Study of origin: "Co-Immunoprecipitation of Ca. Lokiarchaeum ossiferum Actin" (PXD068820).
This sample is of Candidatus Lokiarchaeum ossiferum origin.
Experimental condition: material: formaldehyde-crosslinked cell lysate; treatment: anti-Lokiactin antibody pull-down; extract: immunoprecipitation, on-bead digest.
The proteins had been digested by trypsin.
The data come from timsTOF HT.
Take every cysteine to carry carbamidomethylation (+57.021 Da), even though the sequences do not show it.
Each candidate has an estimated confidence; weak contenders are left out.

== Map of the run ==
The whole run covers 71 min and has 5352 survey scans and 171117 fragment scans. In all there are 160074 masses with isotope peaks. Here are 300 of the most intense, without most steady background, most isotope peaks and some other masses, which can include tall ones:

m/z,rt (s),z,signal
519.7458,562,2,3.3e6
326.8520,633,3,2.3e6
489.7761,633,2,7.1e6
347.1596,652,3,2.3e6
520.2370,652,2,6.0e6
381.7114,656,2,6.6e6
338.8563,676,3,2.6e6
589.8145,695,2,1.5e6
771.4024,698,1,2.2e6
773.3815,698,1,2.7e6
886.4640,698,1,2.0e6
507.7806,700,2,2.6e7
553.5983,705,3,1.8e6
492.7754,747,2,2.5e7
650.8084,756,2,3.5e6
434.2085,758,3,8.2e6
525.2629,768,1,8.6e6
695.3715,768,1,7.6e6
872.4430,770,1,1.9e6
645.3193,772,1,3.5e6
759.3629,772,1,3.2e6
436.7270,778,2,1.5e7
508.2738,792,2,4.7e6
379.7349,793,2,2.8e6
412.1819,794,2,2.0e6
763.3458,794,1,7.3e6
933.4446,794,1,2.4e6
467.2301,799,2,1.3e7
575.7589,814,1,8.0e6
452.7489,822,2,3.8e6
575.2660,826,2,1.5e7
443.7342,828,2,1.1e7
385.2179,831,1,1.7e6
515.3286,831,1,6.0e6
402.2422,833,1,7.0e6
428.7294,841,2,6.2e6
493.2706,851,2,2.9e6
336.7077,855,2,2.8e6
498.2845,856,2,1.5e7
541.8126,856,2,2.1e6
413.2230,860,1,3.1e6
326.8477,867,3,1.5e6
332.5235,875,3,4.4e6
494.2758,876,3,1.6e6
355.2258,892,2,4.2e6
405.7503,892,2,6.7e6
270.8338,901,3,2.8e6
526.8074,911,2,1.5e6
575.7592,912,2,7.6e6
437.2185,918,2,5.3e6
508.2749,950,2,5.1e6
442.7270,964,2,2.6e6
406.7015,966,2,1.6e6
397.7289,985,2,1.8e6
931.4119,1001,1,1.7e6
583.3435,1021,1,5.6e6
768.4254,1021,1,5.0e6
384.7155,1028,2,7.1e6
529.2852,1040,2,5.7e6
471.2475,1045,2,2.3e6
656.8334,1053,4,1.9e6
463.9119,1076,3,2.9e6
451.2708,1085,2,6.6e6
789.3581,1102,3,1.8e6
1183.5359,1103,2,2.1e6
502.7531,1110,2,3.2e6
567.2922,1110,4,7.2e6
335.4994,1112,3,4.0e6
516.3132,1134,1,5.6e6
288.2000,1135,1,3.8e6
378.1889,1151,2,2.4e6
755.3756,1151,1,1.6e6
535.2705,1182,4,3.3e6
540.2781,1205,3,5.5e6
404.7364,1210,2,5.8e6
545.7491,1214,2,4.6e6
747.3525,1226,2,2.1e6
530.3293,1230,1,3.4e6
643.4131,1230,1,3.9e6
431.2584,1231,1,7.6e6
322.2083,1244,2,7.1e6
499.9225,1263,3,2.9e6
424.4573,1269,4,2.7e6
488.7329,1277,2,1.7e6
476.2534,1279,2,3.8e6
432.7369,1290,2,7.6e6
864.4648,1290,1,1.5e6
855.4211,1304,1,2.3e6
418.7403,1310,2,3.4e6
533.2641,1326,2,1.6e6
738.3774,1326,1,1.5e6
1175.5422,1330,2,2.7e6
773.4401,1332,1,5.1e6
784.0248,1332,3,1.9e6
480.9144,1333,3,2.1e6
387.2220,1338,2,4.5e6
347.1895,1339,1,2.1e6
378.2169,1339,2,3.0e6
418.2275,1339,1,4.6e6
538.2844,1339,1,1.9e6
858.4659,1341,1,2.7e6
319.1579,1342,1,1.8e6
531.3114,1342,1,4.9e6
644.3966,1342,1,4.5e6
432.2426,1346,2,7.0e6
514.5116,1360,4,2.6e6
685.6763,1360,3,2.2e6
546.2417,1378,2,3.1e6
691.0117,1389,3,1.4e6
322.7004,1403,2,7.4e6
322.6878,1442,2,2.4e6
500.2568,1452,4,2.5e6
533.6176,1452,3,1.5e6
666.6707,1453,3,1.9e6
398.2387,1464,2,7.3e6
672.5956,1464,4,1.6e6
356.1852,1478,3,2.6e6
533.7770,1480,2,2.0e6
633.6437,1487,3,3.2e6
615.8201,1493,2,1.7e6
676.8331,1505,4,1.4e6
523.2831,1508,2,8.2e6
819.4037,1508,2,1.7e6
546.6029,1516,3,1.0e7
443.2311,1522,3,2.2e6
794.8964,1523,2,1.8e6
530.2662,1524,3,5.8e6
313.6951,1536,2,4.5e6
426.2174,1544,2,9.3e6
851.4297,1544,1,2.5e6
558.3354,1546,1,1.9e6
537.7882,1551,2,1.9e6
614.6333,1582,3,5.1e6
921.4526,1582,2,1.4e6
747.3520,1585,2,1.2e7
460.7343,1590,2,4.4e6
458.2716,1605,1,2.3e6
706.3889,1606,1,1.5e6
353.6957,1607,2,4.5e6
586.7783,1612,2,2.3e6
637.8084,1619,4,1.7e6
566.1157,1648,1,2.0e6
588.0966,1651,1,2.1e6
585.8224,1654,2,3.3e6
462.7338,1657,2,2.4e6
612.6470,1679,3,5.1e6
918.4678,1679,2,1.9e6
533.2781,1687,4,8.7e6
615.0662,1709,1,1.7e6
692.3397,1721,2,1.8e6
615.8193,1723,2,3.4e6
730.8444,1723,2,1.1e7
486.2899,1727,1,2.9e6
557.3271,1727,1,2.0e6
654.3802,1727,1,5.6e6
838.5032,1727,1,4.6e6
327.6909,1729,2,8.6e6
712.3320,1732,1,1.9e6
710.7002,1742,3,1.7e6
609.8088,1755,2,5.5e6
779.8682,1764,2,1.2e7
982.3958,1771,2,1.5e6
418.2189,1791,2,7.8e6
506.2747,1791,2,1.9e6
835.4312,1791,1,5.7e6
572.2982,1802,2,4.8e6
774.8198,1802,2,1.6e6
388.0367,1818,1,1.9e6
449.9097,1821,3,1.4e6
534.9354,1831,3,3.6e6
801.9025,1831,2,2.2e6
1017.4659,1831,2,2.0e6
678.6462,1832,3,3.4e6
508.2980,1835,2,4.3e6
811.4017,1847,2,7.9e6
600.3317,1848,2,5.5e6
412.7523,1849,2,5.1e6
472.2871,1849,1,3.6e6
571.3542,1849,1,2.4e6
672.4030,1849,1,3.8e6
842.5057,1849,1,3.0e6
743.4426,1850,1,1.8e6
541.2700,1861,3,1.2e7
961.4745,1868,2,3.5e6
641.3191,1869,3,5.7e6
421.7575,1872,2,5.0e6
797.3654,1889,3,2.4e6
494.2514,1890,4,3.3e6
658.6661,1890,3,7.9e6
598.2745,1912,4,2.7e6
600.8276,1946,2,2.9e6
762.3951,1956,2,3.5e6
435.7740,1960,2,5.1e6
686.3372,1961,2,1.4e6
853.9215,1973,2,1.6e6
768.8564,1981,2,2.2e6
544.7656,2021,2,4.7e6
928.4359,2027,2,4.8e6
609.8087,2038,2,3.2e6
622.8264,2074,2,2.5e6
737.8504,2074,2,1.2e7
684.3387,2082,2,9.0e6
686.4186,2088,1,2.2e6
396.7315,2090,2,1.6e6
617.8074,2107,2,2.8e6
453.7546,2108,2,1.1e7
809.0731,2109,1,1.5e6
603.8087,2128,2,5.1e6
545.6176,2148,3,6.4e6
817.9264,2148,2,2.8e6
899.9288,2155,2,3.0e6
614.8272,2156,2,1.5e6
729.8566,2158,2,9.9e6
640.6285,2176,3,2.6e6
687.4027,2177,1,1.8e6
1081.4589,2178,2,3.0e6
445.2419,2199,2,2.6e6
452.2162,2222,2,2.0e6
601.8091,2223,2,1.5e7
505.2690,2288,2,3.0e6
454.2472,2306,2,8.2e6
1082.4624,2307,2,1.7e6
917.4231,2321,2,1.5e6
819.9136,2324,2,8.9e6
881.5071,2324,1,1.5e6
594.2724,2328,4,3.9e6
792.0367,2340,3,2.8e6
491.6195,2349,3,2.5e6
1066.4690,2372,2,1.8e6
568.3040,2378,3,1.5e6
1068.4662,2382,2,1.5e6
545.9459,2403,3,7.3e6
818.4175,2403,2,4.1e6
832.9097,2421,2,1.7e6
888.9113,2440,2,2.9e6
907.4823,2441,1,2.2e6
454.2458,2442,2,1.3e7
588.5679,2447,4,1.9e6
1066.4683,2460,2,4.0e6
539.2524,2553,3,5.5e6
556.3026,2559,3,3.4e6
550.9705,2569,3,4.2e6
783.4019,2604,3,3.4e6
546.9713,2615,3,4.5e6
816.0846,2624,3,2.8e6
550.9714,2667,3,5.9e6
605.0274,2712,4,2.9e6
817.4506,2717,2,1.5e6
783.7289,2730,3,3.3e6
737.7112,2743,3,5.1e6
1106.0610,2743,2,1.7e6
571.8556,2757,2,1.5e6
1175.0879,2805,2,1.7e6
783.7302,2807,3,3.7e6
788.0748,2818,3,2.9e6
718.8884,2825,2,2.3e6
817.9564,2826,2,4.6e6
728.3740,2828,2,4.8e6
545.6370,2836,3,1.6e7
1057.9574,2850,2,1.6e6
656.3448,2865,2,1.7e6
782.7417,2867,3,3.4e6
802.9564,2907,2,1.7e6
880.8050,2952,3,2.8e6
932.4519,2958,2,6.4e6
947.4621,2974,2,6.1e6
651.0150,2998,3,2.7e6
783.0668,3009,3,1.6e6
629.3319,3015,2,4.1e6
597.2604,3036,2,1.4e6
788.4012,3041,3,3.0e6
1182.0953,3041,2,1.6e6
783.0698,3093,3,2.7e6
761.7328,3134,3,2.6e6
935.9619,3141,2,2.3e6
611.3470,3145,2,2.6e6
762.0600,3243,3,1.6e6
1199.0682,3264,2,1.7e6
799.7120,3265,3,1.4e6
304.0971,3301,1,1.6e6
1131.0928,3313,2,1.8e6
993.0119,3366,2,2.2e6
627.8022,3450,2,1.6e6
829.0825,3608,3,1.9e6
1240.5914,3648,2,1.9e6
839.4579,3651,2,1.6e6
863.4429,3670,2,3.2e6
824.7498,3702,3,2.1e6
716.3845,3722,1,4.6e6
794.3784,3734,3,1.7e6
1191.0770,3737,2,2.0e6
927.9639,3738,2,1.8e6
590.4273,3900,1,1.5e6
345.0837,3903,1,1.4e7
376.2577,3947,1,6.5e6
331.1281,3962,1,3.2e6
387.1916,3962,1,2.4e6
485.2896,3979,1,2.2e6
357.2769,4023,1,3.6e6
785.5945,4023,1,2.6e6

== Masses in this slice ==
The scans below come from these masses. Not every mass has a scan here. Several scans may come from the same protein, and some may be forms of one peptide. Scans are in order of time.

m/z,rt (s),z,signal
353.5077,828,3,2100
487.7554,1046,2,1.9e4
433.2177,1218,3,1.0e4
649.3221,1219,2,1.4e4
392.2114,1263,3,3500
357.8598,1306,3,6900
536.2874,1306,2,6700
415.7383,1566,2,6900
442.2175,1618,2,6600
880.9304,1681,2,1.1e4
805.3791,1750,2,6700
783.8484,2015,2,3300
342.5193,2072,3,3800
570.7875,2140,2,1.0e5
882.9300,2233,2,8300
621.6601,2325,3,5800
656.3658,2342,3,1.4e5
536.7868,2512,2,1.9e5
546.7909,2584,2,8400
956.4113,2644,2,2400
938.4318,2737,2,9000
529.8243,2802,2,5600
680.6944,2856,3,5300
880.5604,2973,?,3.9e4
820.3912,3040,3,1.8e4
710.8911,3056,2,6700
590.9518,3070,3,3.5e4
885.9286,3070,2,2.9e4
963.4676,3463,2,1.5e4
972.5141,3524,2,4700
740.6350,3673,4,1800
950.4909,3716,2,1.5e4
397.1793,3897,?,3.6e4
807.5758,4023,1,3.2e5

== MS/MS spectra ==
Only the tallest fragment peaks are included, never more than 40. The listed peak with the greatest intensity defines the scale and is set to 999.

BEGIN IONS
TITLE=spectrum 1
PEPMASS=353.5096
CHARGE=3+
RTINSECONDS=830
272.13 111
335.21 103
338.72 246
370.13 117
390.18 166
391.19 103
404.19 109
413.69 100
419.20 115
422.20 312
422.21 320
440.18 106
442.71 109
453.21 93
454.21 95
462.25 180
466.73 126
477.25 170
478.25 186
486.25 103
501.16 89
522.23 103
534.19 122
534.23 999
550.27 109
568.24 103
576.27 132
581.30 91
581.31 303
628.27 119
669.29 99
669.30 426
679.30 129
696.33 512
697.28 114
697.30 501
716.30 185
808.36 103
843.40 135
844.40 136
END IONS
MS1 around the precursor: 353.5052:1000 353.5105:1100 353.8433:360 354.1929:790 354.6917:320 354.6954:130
Sequence: SKFDRDYK (prob. 0.90)
Fragment ions:
335.21	a3
413.69	y6-NH3^2
419.20	int. FDR
422.20	y6^2
477.25	y7-H2O^2
486.25	y7^2
534.23	int. FDRD
581.31	y4
679.30	y5-NH3
696.33	y5
843.40	y6
844.40	y6+i

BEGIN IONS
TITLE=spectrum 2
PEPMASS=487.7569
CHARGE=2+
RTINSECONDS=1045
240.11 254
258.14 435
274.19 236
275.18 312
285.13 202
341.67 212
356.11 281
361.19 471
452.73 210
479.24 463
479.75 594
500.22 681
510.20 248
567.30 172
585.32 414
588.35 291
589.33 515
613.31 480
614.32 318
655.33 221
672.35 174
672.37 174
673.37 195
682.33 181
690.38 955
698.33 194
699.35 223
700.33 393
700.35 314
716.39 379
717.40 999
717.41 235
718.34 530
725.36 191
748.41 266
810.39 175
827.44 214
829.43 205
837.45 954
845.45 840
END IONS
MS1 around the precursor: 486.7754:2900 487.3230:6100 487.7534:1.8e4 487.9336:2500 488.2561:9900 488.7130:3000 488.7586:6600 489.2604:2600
Sequence: HFTNLSQK (prob. 0.99)
Fragment ions:
258.14	y2-NH3
275.18	y2
285.13	b2
341.67	b6-H2O^2
479.24	prec-NH3^2
500.22	b4
585.32	a5
589.33	y5
613.31	b5
672.35	a6
672.37	y6-H2O
682.33	b6-H2O
690.38	y6
700.35	b6
810.39	b7-H2O
837.45	y7

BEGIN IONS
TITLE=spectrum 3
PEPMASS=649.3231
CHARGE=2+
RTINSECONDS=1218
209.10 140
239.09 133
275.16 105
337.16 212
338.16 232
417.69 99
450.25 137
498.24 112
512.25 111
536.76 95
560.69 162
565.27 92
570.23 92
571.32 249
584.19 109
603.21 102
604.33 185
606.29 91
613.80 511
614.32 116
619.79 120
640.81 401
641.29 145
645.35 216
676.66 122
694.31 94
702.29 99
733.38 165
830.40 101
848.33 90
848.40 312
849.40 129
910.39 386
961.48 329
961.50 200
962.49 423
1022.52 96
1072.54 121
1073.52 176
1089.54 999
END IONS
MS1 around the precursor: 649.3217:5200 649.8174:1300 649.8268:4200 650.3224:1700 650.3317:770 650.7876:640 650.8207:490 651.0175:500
Sequence: AHQIDETDIQK (prob. 0.99)
Fragment ions:
209.10	b2
337.16	b3
450.25	b4
512.25	b9^2
536.76	y9-NH3^2
565.27	b5
604.33	y5
613.80	y10^2
640.81	prec-NH3^2
694.31	b6
733.38	y6
830.40	y7-H2O
848.40	y7
910.39	b8
961.48	y8
1089.54	y9

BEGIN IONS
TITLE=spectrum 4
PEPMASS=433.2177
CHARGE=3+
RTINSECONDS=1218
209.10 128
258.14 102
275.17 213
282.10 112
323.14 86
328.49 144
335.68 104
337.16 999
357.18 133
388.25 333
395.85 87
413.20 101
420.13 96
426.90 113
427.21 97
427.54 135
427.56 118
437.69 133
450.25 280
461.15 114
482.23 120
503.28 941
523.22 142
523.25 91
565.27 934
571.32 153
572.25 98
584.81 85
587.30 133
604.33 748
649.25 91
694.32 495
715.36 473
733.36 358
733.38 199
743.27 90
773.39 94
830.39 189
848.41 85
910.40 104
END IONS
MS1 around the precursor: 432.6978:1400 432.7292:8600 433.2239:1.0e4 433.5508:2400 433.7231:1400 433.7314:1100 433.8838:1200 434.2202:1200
Same neutral mass as scan 3, in a different charge state and at about the same time. Shared peaks include scan 3's b3, b4, b5, b6, b8, y5, y6 and y7.
Sequence: AHQIDETDIQK (prob. 0.99)
Fragment ions:
209.10	b2
275.17	y2
337.16	b3
388.25	y3
427.21	prec-H2O^3
427.54	prec-NH3^3
450.25	b4
503.28	y4
565.27	b5
587.30	y5-NH3
604.33	y5
694.32	b6
715.36	y6-H2O
733.36	y6
830.39	y7-H2O
848.41	y7
910.40	b8

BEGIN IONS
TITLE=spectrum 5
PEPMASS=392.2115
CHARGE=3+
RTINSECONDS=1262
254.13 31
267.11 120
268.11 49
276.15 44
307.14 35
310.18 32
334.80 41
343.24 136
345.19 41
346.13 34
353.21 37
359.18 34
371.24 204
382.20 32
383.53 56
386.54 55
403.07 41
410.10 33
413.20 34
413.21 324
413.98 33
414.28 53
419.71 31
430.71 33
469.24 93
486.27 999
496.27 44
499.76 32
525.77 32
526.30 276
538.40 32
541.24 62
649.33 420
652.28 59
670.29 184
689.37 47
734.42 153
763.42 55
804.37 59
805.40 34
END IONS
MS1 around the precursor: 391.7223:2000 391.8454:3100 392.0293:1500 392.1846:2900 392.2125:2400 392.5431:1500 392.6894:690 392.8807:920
Sequence: RTIDYIHEK (prob. 0.99)
Fragment ions:
267.11	int. HE
343.24	a3
345.19	y5^2
371.24	b3
386.54	prec-NH3^3
413.21	y3
469.24	b4-NH3
486.27	b4
526.30	y4
649.33	b5
689.37	y5
804.37	y6

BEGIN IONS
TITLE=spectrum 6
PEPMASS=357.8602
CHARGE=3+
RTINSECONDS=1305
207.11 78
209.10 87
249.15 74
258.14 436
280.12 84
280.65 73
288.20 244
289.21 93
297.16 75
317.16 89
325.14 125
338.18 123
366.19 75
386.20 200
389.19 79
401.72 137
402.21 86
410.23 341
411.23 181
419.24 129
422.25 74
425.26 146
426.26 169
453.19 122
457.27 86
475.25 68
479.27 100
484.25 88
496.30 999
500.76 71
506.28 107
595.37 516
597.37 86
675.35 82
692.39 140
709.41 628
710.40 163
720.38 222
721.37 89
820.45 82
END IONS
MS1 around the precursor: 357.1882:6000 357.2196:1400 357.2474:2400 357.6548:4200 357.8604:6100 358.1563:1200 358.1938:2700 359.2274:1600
Sequence: AYQNVAHIR (prob. 0.99)
Fragment ions:
288.20	y2
419.24	y7^2
425.26	y3
479.27	y4-NH3
496.30	y4
595.37	y5
692.39	y6-NH3
709.41	y6
820.45	y7-NH3

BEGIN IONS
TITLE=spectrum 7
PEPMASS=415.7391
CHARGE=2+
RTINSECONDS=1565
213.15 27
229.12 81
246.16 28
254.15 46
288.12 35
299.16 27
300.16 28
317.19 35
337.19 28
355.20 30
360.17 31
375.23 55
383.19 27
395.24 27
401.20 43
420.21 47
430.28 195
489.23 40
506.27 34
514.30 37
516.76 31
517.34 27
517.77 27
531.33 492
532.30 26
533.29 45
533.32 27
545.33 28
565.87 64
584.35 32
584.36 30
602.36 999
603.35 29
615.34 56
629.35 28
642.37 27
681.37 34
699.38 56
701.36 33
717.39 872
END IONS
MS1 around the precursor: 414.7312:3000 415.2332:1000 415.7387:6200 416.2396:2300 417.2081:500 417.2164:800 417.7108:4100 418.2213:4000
Sequence: LDATLAAR (prob. 0.99)
Fragment ions:
229.12	b2
288.12	int. DAT
300.16	b3
317.19	y3
383.19	b4-H2O
401.20	b4
430.28	y4
514.30	y5-NH3
531.33	y5
584.35	y6-H2O
602.36	y6
699.38	y7-H2O
717.39	y7

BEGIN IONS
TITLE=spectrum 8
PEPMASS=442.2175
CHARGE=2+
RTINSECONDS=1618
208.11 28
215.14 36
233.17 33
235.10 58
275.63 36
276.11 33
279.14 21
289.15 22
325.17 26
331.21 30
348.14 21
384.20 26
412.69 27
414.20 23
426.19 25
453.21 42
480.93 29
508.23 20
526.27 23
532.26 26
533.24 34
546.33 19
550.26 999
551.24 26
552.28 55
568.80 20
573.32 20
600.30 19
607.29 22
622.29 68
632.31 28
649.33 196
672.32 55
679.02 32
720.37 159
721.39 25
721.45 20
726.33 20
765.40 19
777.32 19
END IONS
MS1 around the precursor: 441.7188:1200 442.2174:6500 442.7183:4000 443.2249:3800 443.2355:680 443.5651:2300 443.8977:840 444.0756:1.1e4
Sequence: YAVPYDR (prob. 0.98)
Fragment ions:
235.10	b2
275.63	y4^2
325.17	y5^2
453.21	y3
532.26	y4-H2O
533.24	y4-NH3
550.26	y4
632.31	y5-NH3
649.33	y5
720.37	y6

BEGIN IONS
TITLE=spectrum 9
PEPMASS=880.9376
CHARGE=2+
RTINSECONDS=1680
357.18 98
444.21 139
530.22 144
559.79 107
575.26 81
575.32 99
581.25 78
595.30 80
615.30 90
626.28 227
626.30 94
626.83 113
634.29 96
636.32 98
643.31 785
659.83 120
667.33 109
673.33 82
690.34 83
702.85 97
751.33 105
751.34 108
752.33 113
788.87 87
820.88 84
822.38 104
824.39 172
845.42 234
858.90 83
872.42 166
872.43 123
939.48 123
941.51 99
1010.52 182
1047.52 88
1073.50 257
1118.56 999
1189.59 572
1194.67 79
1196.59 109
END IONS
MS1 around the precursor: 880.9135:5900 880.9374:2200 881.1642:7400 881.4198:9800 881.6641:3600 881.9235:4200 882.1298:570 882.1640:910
Sequence: no reliable match

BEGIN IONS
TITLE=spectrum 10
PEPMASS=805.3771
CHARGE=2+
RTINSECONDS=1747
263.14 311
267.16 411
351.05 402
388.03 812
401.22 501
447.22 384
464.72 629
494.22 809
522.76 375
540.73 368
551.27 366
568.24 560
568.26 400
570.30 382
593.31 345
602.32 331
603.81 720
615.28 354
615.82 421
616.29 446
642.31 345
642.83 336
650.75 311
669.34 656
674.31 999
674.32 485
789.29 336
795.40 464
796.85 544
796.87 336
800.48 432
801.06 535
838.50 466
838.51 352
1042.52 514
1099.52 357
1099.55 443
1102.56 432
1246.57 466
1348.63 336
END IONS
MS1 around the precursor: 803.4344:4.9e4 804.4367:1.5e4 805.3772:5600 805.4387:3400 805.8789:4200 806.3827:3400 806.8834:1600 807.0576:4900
Sequence: VYTM(ox)GPPQEELSSR (prob. 0.40) or none of these (prob. 0.60)
Fragment ions:
263.14	b2
464.72	y8-NH3^2
568.24	b5
615.28	y11-NH3^2
674.31	y12^2
796.87	prec-NH3^2
1042.52	y9
1099.55	y10
1246.57	y11
1348.63	b12

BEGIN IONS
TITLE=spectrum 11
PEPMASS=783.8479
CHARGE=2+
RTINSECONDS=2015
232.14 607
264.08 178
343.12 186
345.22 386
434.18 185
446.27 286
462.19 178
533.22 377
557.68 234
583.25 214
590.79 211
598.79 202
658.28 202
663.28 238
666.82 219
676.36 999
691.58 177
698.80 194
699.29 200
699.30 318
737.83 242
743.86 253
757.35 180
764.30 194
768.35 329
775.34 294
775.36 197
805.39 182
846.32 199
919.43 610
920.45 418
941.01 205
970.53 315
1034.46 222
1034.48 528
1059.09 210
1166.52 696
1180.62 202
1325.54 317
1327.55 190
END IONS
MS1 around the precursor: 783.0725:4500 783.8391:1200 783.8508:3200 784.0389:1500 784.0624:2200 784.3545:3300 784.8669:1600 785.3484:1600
Sequence: GLACMDNEETTIGR (prob. 0.99)
Fragment ions:
232.14	y2
345.22	y3
446.27	y4
533.22	b5
583.25	y10^2
663.28	y11^2
676.36	y6
698.80	y12^2
699.29	y12^2+i
699.30	y12^2+i
775.34	prec-NH3^2
805.39	y7
1034.48	y9
1325.54	y11

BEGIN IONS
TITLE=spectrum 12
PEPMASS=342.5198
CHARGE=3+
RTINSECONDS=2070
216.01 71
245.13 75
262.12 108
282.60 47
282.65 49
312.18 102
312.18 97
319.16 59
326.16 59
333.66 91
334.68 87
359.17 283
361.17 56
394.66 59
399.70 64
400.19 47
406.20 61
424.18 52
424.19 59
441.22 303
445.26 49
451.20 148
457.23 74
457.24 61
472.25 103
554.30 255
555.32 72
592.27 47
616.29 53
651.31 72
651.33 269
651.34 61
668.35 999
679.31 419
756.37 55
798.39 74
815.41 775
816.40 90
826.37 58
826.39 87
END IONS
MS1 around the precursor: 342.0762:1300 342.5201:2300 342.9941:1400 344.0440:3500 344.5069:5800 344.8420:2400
Sequence: LPFNIEHR (prob. 0.99)
Fragment ions:
262.12	int. FN
312.18	y2
326.16	y5-NH3^2
334.68	y5^2
359.17	int. PFN
399.70	y6-NH3^2
424.19	y3-NH3
441.22	y3
472.25	b4
554.30	y4
651.33	y5-NH3
668.35	y5
798.39	y6-NH3
815.41	y6

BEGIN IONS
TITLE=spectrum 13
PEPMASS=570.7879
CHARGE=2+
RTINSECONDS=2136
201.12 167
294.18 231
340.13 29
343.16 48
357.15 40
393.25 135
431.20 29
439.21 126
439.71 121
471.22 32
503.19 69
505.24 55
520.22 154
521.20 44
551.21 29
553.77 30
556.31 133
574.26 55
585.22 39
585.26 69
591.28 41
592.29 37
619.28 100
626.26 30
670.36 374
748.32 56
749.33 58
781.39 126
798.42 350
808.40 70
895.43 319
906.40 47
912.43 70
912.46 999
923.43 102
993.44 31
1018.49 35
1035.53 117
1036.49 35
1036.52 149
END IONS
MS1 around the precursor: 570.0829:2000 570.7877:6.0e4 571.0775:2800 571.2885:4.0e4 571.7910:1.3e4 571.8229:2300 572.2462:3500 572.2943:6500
Sequence: DINQNYVFK (prob. 0.99)
Fragment ions:
201.12	a2
294.18	y2
343.16	b3
357.15	int. NQN
393.25	y3
471.22	b4
520.22	int. NQNY
556.31	y4
585.26	b5
670.36	y5
748.32	b6
781.39	y6-NH3
798.42	y6
895.43	y7-NH3
912.46	y7

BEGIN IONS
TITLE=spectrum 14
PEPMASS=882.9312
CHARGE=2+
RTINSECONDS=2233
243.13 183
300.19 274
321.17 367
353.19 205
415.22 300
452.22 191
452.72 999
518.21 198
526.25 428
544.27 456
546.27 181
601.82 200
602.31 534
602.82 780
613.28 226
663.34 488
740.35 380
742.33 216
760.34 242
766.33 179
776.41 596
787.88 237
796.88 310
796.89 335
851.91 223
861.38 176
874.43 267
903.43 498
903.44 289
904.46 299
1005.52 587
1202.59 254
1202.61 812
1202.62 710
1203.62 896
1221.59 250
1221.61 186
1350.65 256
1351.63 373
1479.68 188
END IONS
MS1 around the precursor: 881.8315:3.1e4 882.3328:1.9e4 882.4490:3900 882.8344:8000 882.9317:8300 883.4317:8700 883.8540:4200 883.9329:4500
Sequence: TALEESETQLDNISSK (prob. 0.99)
Fragment ions:
321.17	y3
415.22	b4
526.25	b5-H2O
544.27	b5
613.28	b6-H2O
663.34	y6
740.35	y13^2
742.33	b7-H2O
760.34	b7
776.41	y7
787.88	y14-H2O^2
796.89	y14^2
861.38	b8
874.43	prec-NH3^2
1005.52	y9
1221.59	y11
1350.65	y12
1479.68	y13

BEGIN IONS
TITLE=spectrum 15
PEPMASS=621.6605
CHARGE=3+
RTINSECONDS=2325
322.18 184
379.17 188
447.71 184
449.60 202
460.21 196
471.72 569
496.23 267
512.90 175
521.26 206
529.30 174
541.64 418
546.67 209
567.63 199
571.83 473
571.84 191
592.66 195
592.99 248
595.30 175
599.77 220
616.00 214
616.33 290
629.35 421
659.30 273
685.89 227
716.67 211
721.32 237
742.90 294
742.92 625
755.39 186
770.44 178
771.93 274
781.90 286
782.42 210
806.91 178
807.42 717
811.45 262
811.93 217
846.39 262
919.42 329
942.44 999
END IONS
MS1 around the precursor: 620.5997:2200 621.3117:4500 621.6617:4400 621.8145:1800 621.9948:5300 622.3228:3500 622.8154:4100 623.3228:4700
Sequence: SGPHNLDVGRLDATLAAR (prob. 0.90)
Fragment ions:
379.17	b4
571.83	y11^2
616.00	prec-NH3^3
616.33	prec-NH3^3+i
629.35	y12^2
685.89	y13^2
721.32	b7
742.92	y14^2
811.45	y15^2

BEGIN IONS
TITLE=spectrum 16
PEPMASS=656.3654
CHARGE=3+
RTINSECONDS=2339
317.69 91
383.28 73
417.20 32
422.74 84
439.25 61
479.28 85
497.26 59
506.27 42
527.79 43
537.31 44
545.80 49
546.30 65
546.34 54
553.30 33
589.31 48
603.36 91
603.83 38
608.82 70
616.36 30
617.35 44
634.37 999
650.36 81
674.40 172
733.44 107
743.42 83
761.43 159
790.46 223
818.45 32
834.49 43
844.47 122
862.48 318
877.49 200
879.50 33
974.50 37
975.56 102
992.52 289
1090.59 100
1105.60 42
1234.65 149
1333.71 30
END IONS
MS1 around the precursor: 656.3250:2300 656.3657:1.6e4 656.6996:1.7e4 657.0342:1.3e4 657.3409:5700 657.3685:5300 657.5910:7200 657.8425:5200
Sequence: GLIYRASTLASGVP(ox)SRFR (prob. 0.35) or none of these (prob. 0.65)
Fragment ions:
422.74	b8-H2O^2
479.28	b9-H2O^2
546.34	int. LIYR
553.30	y10^2
603.36	b5
603.83	y11^2
650.36	prec-H2O^3
674.40	b6
733.44	a7
743.42	b7-H2O
761.43	b7
834.49	a8
844.47	b8-H2O
862.48	b8
974.50	y9-H2O
975.56	b9
992.52	y9
1105.60	y10

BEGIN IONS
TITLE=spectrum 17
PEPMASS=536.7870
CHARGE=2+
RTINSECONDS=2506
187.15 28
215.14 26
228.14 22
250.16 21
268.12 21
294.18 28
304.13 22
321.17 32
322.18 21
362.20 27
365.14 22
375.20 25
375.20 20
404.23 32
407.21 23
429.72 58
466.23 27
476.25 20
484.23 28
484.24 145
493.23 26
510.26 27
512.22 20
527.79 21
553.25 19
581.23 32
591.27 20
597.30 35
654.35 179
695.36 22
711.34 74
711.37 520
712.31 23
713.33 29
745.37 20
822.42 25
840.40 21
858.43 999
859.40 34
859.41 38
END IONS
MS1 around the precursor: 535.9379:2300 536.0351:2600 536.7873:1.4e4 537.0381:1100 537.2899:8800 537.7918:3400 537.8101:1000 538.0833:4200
Sequence: TLFGGIYSSK (prob. 0.99)
Fragment ions:
187.15	a2
215.14	b2
362.20	b3
375.20	int. LFGG
429.72	y8^2
466.23	y4-H2O
476.25	b5
484.24	y4
527.79	prec-H2O^2
654.35	y6
711.37	y7
858.43	y8

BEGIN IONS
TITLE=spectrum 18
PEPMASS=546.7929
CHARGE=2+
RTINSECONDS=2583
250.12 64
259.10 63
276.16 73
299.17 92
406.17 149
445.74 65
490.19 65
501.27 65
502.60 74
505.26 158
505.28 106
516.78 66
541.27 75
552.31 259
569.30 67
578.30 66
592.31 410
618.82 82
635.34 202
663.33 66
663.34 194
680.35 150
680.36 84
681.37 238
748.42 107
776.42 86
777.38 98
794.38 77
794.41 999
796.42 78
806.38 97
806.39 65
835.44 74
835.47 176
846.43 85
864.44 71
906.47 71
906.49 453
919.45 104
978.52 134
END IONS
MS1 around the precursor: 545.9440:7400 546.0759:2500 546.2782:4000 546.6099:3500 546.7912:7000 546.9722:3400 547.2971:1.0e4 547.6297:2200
Sequence: (carb)-AAINQYLEK (prob. 0.85) or none of these (prob. 0.15)
Fragment ions:
276.16	y2
299.17	b3
406.17	int. NQY
445.74	y7-NH3^2
541.27	b5
552.31	y4
663.33	y5-NH3
680.36	y5
777.38	y6-NH3
794.41	y6
978.52	y8

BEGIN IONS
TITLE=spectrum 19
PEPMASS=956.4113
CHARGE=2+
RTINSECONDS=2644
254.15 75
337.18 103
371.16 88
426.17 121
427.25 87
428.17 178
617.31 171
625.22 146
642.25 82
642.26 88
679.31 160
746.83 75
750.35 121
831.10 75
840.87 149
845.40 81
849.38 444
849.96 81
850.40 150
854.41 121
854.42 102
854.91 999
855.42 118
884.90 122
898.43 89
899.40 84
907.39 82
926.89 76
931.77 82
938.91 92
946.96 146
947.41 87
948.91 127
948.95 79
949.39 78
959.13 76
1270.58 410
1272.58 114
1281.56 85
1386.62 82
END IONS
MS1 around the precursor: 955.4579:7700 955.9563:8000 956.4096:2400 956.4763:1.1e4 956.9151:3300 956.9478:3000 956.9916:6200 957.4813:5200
Sequence: (carb)-GNPNTDPEFFAGDCTVK (prob. 0.40) or none of these (prob. 0.60)
Fragment ions:
426.17	b4
625.22	b6-NH3
642.25	b6
679.31	y6
750.35	y7
840.87	y15-NH3^2
849.38	y15^2
947.41	prec-H2O^2
1270.58	y11

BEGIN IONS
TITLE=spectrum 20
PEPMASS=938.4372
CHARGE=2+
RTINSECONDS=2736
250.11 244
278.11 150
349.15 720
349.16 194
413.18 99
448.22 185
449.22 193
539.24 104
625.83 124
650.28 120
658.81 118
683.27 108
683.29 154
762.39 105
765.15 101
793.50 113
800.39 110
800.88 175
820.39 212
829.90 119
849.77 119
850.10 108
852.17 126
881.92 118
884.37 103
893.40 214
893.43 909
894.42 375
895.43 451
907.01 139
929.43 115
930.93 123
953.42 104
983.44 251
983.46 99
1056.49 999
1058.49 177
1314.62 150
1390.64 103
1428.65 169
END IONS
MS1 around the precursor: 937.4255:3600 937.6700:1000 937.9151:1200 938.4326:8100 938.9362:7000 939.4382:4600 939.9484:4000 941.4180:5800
Sequence: NYAVDSGIYPLGSCTMK (prob. 0.99)
Fragment ions:
250.11	a2
278.11	b2
349.15	b3
448.22	b4
539.24	y4
650.28	b6
683.29	y6
820.39	b8
893.43	y8
929.43	prec-H2O^2
983.44	b9
1056.49	y9
1428.65	y13

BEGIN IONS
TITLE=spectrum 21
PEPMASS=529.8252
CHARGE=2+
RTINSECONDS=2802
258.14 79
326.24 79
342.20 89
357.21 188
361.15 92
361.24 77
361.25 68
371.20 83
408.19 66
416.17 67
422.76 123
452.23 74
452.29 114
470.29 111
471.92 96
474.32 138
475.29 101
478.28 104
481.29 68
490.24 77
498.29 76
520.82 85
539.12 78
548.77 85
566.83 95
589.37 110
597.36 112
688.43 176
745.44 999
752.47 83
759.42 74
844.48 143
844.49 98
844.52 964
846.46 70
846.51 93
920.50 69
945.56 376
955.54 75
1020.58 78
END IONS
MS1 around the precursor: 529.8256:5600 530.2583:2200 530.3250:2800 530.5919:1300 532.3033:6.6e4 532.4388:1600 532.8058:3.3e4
Sequence: LTVGVDILTK (prob. 0.99)
Fragment ions:
258.14	int. TVG
342.20	int. DIL
357.21	int. TVGV
361.24	y3
422.76	y8^2
452.29	b5-H2O
470.29	b5
474.32	y4
520.82	prec-H2O^2
589.37	y5
688.43	y6
745.44	y7
844.52	y8
945.56	y9

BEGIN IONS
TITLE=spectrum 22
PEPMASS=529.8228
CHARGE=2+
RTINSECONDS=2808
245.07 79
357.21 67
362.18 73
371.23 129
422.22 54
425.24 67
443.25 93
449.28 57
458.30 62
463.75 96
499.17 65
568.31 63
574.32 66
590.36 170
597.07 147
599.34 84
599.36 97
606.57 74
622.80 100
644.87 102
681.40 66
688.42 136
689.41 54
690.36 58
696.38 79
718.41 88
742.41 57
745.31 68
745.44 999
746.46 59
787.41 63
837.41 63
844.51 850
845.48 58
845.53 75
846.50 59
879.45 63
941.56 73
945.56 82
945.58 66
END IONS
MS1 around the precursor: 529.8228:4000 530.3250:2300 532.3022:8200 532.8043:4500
The same precursor as scan 21 and at about the same time. Shared peaks include scan 21's y6, y7, y8 and y9.
Sequence: LTVGVDILTK (prob. 0.90)
Fragment ions:
371.23	b4
443.25	int. DILT
688.42	y6
745.44	y7
844.51	y8
945.56	y9

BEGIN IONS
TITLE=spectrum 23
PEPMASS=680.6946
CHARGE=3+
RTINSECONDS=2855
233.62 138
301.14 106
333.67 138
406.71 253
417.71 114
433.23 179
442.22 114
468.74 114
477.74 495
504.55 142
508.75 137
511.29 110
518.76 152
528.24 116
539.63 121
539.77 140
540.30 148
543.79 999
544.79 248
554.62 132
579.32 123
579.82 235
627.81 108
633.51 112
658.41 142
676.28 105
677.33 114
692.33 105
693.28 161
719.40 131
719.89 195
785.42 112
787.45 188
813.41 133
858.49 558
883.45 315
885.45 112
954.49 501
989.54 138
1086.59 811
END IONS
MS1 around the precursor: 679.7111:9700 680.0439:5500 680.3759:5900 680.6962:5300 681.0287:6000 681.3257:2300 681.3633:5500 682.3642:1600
Sequence: EKTDPLQAAPMAEGIVLEK (prob. 0.90)
Fragment ions:
406.71	b7^2
433.23	b8-H2O^2
468.74	b9-H2O^2
477.74	b9^2
543.79	y10^2
579.32	y11^2
658.41	y6
787.45	y7
858.49	y8
883.45	b8
954.49	b9
989.54	y9
1086.59	y10

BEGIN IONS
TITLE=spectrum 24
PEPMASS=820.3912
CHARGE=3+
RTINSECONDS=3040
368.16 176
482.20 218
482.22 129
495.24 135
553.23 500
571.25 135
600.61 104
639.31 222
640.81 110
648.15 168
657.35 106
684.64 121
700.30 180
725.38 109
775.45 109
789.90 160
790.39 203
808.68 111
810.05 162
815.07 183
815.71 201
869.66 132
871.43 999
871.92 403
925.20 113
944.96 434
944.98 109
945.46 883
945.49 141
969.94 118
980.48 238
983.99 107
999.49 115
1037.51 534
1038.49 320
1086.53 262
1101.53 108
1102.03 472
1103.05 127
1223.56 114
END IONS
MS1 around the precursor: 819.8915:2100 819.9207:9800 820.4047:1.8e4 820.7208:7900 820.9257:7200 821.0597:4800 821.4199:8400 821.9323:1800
Sequence: EQQNAFYEILHSPNLNEEQR (prob. 0.75) or none of these (prob. 0.25)
Fragment ions:
368.16	b3-H2O
482.20	b4-H2O
553.23	b5-H2O
571.25	b5
700.30	b6-H2O
725.38	y12^2
789.90	y13^2
871.43	y14^2
944.96	y15^2
945.46	y15^2+i
980.48	y16^2
999.49	y8
1037.51	y17^2
1086.53	y9
1101.53	y18^2
1223.56	y10

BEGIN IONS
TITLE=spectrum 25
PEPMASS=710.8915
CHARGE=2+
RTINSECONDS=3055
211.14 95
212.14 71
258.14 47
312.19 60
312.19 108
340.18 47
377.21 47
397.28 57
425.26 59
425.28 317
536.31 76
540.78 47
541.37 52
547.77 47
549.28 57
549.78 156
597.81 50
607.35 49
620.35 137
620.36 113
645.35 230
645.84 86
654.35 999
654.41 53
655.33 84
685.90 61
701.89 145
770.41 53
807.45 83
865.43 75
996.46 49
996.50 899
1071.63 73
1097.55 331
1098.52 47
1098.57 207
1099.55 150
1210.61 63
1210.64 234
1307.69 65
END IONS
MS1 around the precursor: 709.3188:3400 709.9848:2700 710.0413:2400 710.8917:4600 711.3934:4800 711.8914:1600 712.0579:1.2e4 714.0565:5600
Sequence: IPLTPEYIAFEK (prob. 0.98)
Fragment ions:
211.14	b2
312.19	int. PLT
397.28	a4
425.28	b4
549.28	y9^2
607.35	y5
645.35	y11-H2O^2
645.84	y11-NH3^2
654.35	y11^2
701.89	prec-H2O^2
770.41	y6
996.50	y8
1097.55	y9
1210.64	y10
1307.69	y11

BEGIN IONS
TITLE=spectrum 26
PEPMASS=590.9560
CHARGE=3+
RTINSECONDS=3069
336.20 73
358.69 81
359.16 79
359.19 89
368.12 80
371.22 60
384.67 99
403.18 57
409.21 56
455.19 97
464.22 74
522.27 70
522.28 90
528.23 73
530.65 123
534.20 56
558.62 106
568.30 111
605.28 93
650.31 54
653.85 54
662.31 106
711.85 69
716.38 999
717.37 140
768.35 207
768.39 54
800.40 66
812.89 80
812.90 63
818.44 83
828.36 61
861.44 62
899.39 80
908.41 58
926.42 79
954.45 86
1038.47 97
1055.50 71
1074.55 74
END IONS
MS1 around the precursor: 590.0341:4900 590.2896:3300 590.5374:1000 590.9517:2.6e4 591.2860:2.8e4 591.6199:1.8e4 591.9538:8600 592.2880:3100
Sequence: HVVWMDWTPACQLK (prob. 0.90)
Fragment ions:
336.20	b3
358.69	y6^2
384.67	b6^2
409.21	y7^2
522.28	b4
528.23	b8^2
534.20	int. MDWT
716.38	y6
768.35	b6
800.40	y7-NH3
812.89	b13^2
954.45	b7

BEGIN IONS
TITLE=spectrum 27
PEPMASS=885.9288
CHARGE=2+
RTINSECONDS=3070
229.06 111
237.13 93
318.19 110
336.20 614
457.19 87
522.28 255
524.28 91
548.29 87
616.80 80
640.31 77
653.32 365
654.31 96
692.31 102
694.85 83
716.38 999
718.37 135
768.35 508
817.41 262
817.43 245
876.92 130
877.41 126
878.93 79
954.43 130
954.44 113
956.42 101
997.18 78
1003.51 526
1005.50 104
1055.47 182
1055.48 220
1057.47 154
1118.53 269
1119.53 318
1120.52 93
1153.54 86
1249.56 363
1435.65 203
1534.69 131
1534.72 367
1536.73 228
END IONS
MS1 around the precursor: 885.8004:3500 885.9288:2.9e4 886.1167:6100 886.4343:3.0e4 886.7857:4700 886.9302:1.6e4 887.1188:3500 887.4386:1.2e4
The same neutral mass as scan 26, in a different charge state and at about the same time. Shared peaks include that scan's b3, b4, b6, b7 and y6.
Sequence: HVVWMDWTPACQLK (prob. 0.99)
Fragment ions:
237.13	b2
318.19	b3-H2O
336.20	b3
457.19	int. PACQ
522.28	b4
548.29	y4
653.32	b5
692.31	b11^2
716.38	y6
768.35	b6
817.41	y13^2
817.43	y7
876.92	prec-H2O^2
877.41	prec-NH3^2
954.43	b7
1003.51	y8
1055.48	b8
1118.53	y9
1119.53	y9+i
1249.56	y10
1435.65	y11
1534.72	y12

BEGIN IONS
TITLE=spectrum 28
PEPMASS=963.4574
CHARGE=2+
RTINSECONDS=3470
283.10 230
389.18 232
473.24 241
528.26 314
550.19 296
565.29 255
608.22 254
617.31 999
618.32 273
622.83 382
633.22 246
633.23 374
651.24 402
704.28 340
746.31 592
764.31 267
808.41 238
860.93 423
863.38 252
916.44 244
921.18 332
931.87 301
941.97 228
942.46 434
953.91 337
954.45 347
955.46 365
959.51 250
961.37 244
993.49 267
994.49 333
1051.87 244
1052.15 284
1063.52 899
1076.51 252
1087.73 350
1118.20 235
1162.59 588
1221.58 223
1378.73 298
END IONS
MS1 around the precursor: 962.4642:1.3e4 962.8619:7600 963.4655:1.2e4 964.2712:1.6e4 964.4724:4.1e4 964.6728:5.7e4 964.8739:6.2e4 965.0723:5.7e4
Sequence: (carb)-YDNNTLVADDAHLFFK (prob. 0.35) or none of these (prob. 0.65)
Fragment ions:
550.19	b4
633.22	b5-H2O
651.24	b5
746.31	b6-H2O
764.31	b6
863.38	b7
954.45	prec-H2O^2
1063.52	y9
1162.59	y10

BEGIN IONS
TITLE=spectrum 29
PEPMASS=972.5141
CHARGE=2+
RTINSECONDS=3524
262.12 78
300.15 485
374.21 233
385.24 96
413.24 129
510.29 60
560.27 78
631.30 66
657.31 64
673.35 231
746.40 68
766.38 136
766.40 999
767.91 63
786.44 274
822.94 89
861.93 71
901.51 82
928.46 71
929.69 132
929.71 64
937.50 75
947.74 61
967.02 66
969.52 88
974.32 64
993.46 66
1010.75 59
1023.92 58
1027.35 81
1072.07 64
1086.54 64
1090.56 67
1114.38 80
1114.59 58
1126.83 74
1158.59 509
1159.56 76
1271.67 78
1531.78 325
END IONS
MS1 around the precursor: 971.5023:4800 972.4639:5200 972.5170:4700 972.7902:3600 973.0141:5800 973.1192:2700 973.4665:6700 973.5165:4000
Sequence: ADLIPYLPCPQVISTEK (prob. 0.90)
Fragment ions:
300.15	b3
374.21	int. IPY
385.24	a4
413.24	b4
510.29	b5
673.35	b6
766.40	y13^2
786.44	b7
822.94	y14^2
901.51	y8
1158.59	y10
1271.67	y11
1531.78	y13

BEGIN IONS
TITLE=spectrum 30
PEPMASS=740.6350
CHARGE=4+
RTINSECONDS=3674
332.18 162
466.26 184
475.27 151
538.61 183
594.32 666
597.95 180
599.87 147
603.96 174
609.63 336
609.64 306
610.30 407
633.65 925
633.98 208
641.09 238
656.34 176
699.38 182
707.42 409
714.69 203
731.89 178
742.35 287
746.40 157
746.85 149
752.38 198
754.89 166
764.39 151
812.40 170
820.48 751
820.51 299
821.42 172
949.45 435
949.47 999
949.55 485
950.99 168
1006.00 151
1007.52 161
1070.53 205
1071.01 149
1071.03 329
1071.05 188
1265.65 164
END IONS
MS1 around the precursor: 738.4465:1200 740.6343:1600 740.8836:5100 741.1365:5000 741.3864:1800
Sequence: LPHFANIHPLQEENEGAIELIYNLGK (prob. 0.90)
Fragment ions:
466.26	y8-H2O^2
475.27	y8^2
594.32	y5
609.63	b16^3
699.38	b12^2
707.42	y6
754.89	b13-H2O^2
812.40	b14-NH3^2
820.48	y7
949.47	b17^2
949.55	y8
1006.00	b18^2
1070.53	b19^2
1071.03	b19^2+i

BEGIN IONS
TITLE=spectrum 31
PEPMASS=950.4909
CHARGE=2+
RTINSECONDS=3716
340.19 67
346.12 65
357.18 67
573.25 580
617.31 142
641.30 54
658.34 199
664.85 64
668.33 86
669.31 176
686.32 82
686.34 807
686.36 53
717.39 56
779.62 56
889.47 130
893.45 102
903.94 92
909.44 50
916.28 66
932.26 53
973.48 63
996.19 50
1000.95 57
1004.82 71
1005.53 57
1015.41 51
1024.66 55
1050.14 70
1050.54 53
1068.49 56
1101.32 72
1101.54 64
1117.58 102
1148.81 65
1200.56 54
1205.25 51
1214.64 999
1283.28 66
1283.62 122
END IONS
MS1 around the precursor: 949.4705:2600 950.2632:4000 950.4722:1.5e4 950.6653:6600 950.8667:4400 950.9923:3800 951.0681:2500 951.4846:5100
Sequence: TDEINIPDIPEFEIVR (prob. 0.90)
Fragment ions:
340.19	int. IPE
346.12	b3
357.18	int. EIN
573.25	b5
668.33	b6-H2O
669.31	b6-NH3
686.34	b6
889.47	y7
1117.58	y9
1214.64	y10

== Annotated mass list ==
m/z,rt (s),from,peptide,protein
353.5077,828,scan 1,SKFDRDYK,GTP-binding protein (A0ABY6HXM2)
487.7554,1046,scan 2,HFTNLSQK,glycine dehydrogenase (aminomethyl-transferring) (A0ABY6HRK8)
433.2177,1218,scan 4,AHQIDETDIQK,Uncharacterized protein (A0ABY6HTD0)
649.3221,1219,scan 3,AHQIDETDIQK,Uncharacterized protein (A0ABY6HTD0)
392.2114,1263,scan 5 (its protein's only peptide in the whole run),RTIDYIHEK,pyrF (rests on one peptide)
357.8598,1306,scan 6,AYQNVAHIR,Uncharacterized protein (A0ABY6HTD0)
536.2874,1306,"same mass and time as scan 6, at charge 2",AYQNVAHIR,Uncharacterized protein (A0ABY6HTD0)
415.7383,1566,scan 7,LDATLAAR,glycine dehydrogenase (aminomethyl-transferring) (A0ABY6HRK8)
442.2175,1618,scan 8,YAVPYDR,glycine dehydrogenase (aminomethyl-transferring) (A0ABY6HRK8)
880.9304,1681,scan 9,unlabelled,-
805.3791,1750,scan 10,VYTM(ox)GPPQEELSSR (only a guess),-
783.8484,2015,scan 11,GLACMDNEETTIGR,glycine dehydrogenase (aminomethyl-transferring) (A0ABY6HRK8)
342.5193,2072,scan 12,LPFNIEHR,Uncharacterized protein (A0ABY6HTD0)
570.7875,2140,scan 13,DINQNYVFK,SCP2 domain-containing protein (A0ABY6HND2)
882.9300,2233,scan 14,TALEESETQLDNISSK,Uncharacterized protein (A0ABY6HTD0)
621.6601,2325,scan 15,SGPHNLDVGRLDATLAAR,glycine dehydrogenase (aminomethyl-transferring) (A0ABY6HRK8)
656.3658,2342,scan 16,GLIYRASTLASGVP(ox)SRFR (only a guess),-
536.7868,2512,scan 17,TLFGGIYSSK,SCP2 domain-containing protein (A0ABY6HND2)
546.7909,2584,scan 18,(carb)-AAINQYLEK,SCP2 domain-containing protein (A0ABY6HND2)
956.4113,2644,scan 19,(carb)-GNPNTDPEFFAGDCTVK (only a guess),"SCP2 domain-containing protein (A0ABY6HND2), if the peptide is right"
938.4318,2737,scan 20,NYAVDSGIYPLGSCTMK,glycine dehydrogenase (aminomethyl-transferring) (A0ABY6HRK8)
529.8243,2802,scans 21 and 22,LTVGVDILTK,GTP-binding protein (A0ABY6HXM2)
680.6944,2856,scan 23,EKTDPLQAAPMAEGIVLEK,rps12
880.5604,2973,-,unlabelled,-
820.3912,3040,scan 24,EQQNAFYEILHSPNLNEEQR (uncertain),-
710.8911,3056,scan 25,IPLTPEYIAFEK,Uncharacterized protein (A0ABY6HTD0)
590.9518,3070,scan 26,HVVWMDWTPACQLK,SCP2 domain-containing protein (A0ABY6HND2)
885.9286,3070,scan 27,HVVWMDWTPACQLK,SCP2 domain-containing protein (A0ABY6HND2)
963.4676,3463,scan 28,(carb)-YDNNTLVADDAHLFFK (only a guess),"SCP2 domain-containing protein (A0ABY6HND2), if the peptide is right"
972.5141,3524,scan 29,ADLIPYLPCPQVISTEK,glycine dehydrogenase (aminomethyl-transferring) (A0ABY6HRK8)
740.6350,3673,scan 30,LPHFANIHPLQEENEGAIELIYNLGK,glycine dehydrogenase (aminomethyl-transferring) (A0ABY6HRK8)
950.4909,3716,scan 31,TDEINIPDIPEFEIVR,glycine dehydrogenase (aminomethyl-transferring) (A0ABY6HRK8)
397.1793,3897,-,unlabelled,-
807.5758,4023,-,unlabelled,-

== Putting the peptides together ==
- Scans 1, 21 and 22: 2 peptides of GTP-binding protein (NEF87_004396, A0ABY6HXM2). These scans cover residues 28-45 of its 175 residues.
- Scans 2, 7, 8, 11, 15, 20, 29, 30 and 31: 9 peptides of glycine dehydrogenase (aminomethyl-transferring) (NEF87_002433, A0ABY6HRK8). These scans cover residues 41-81, 93-118, 289-319, 367-373 and 454-471 of its 477 residues.
- Scans 3, 4, 6, 12, 14 and 25: 5 peptides of Uncharacterized protein (NEF87_002893, A0ABY6HTD0). These scans cover residues 5-12, 231-241, 305-329 and 465-476 of its 535 residues.
- Scans 13, 17, 18, 26 and 27: 4 peptides of SCP2 domain-containing protein (NEF87_001315, A0ABY6HND2). These scans cover residues 14-22, 39-48, 81-89 and 117-130 of its 175 residues. Scans 19 and 28 may belong here too.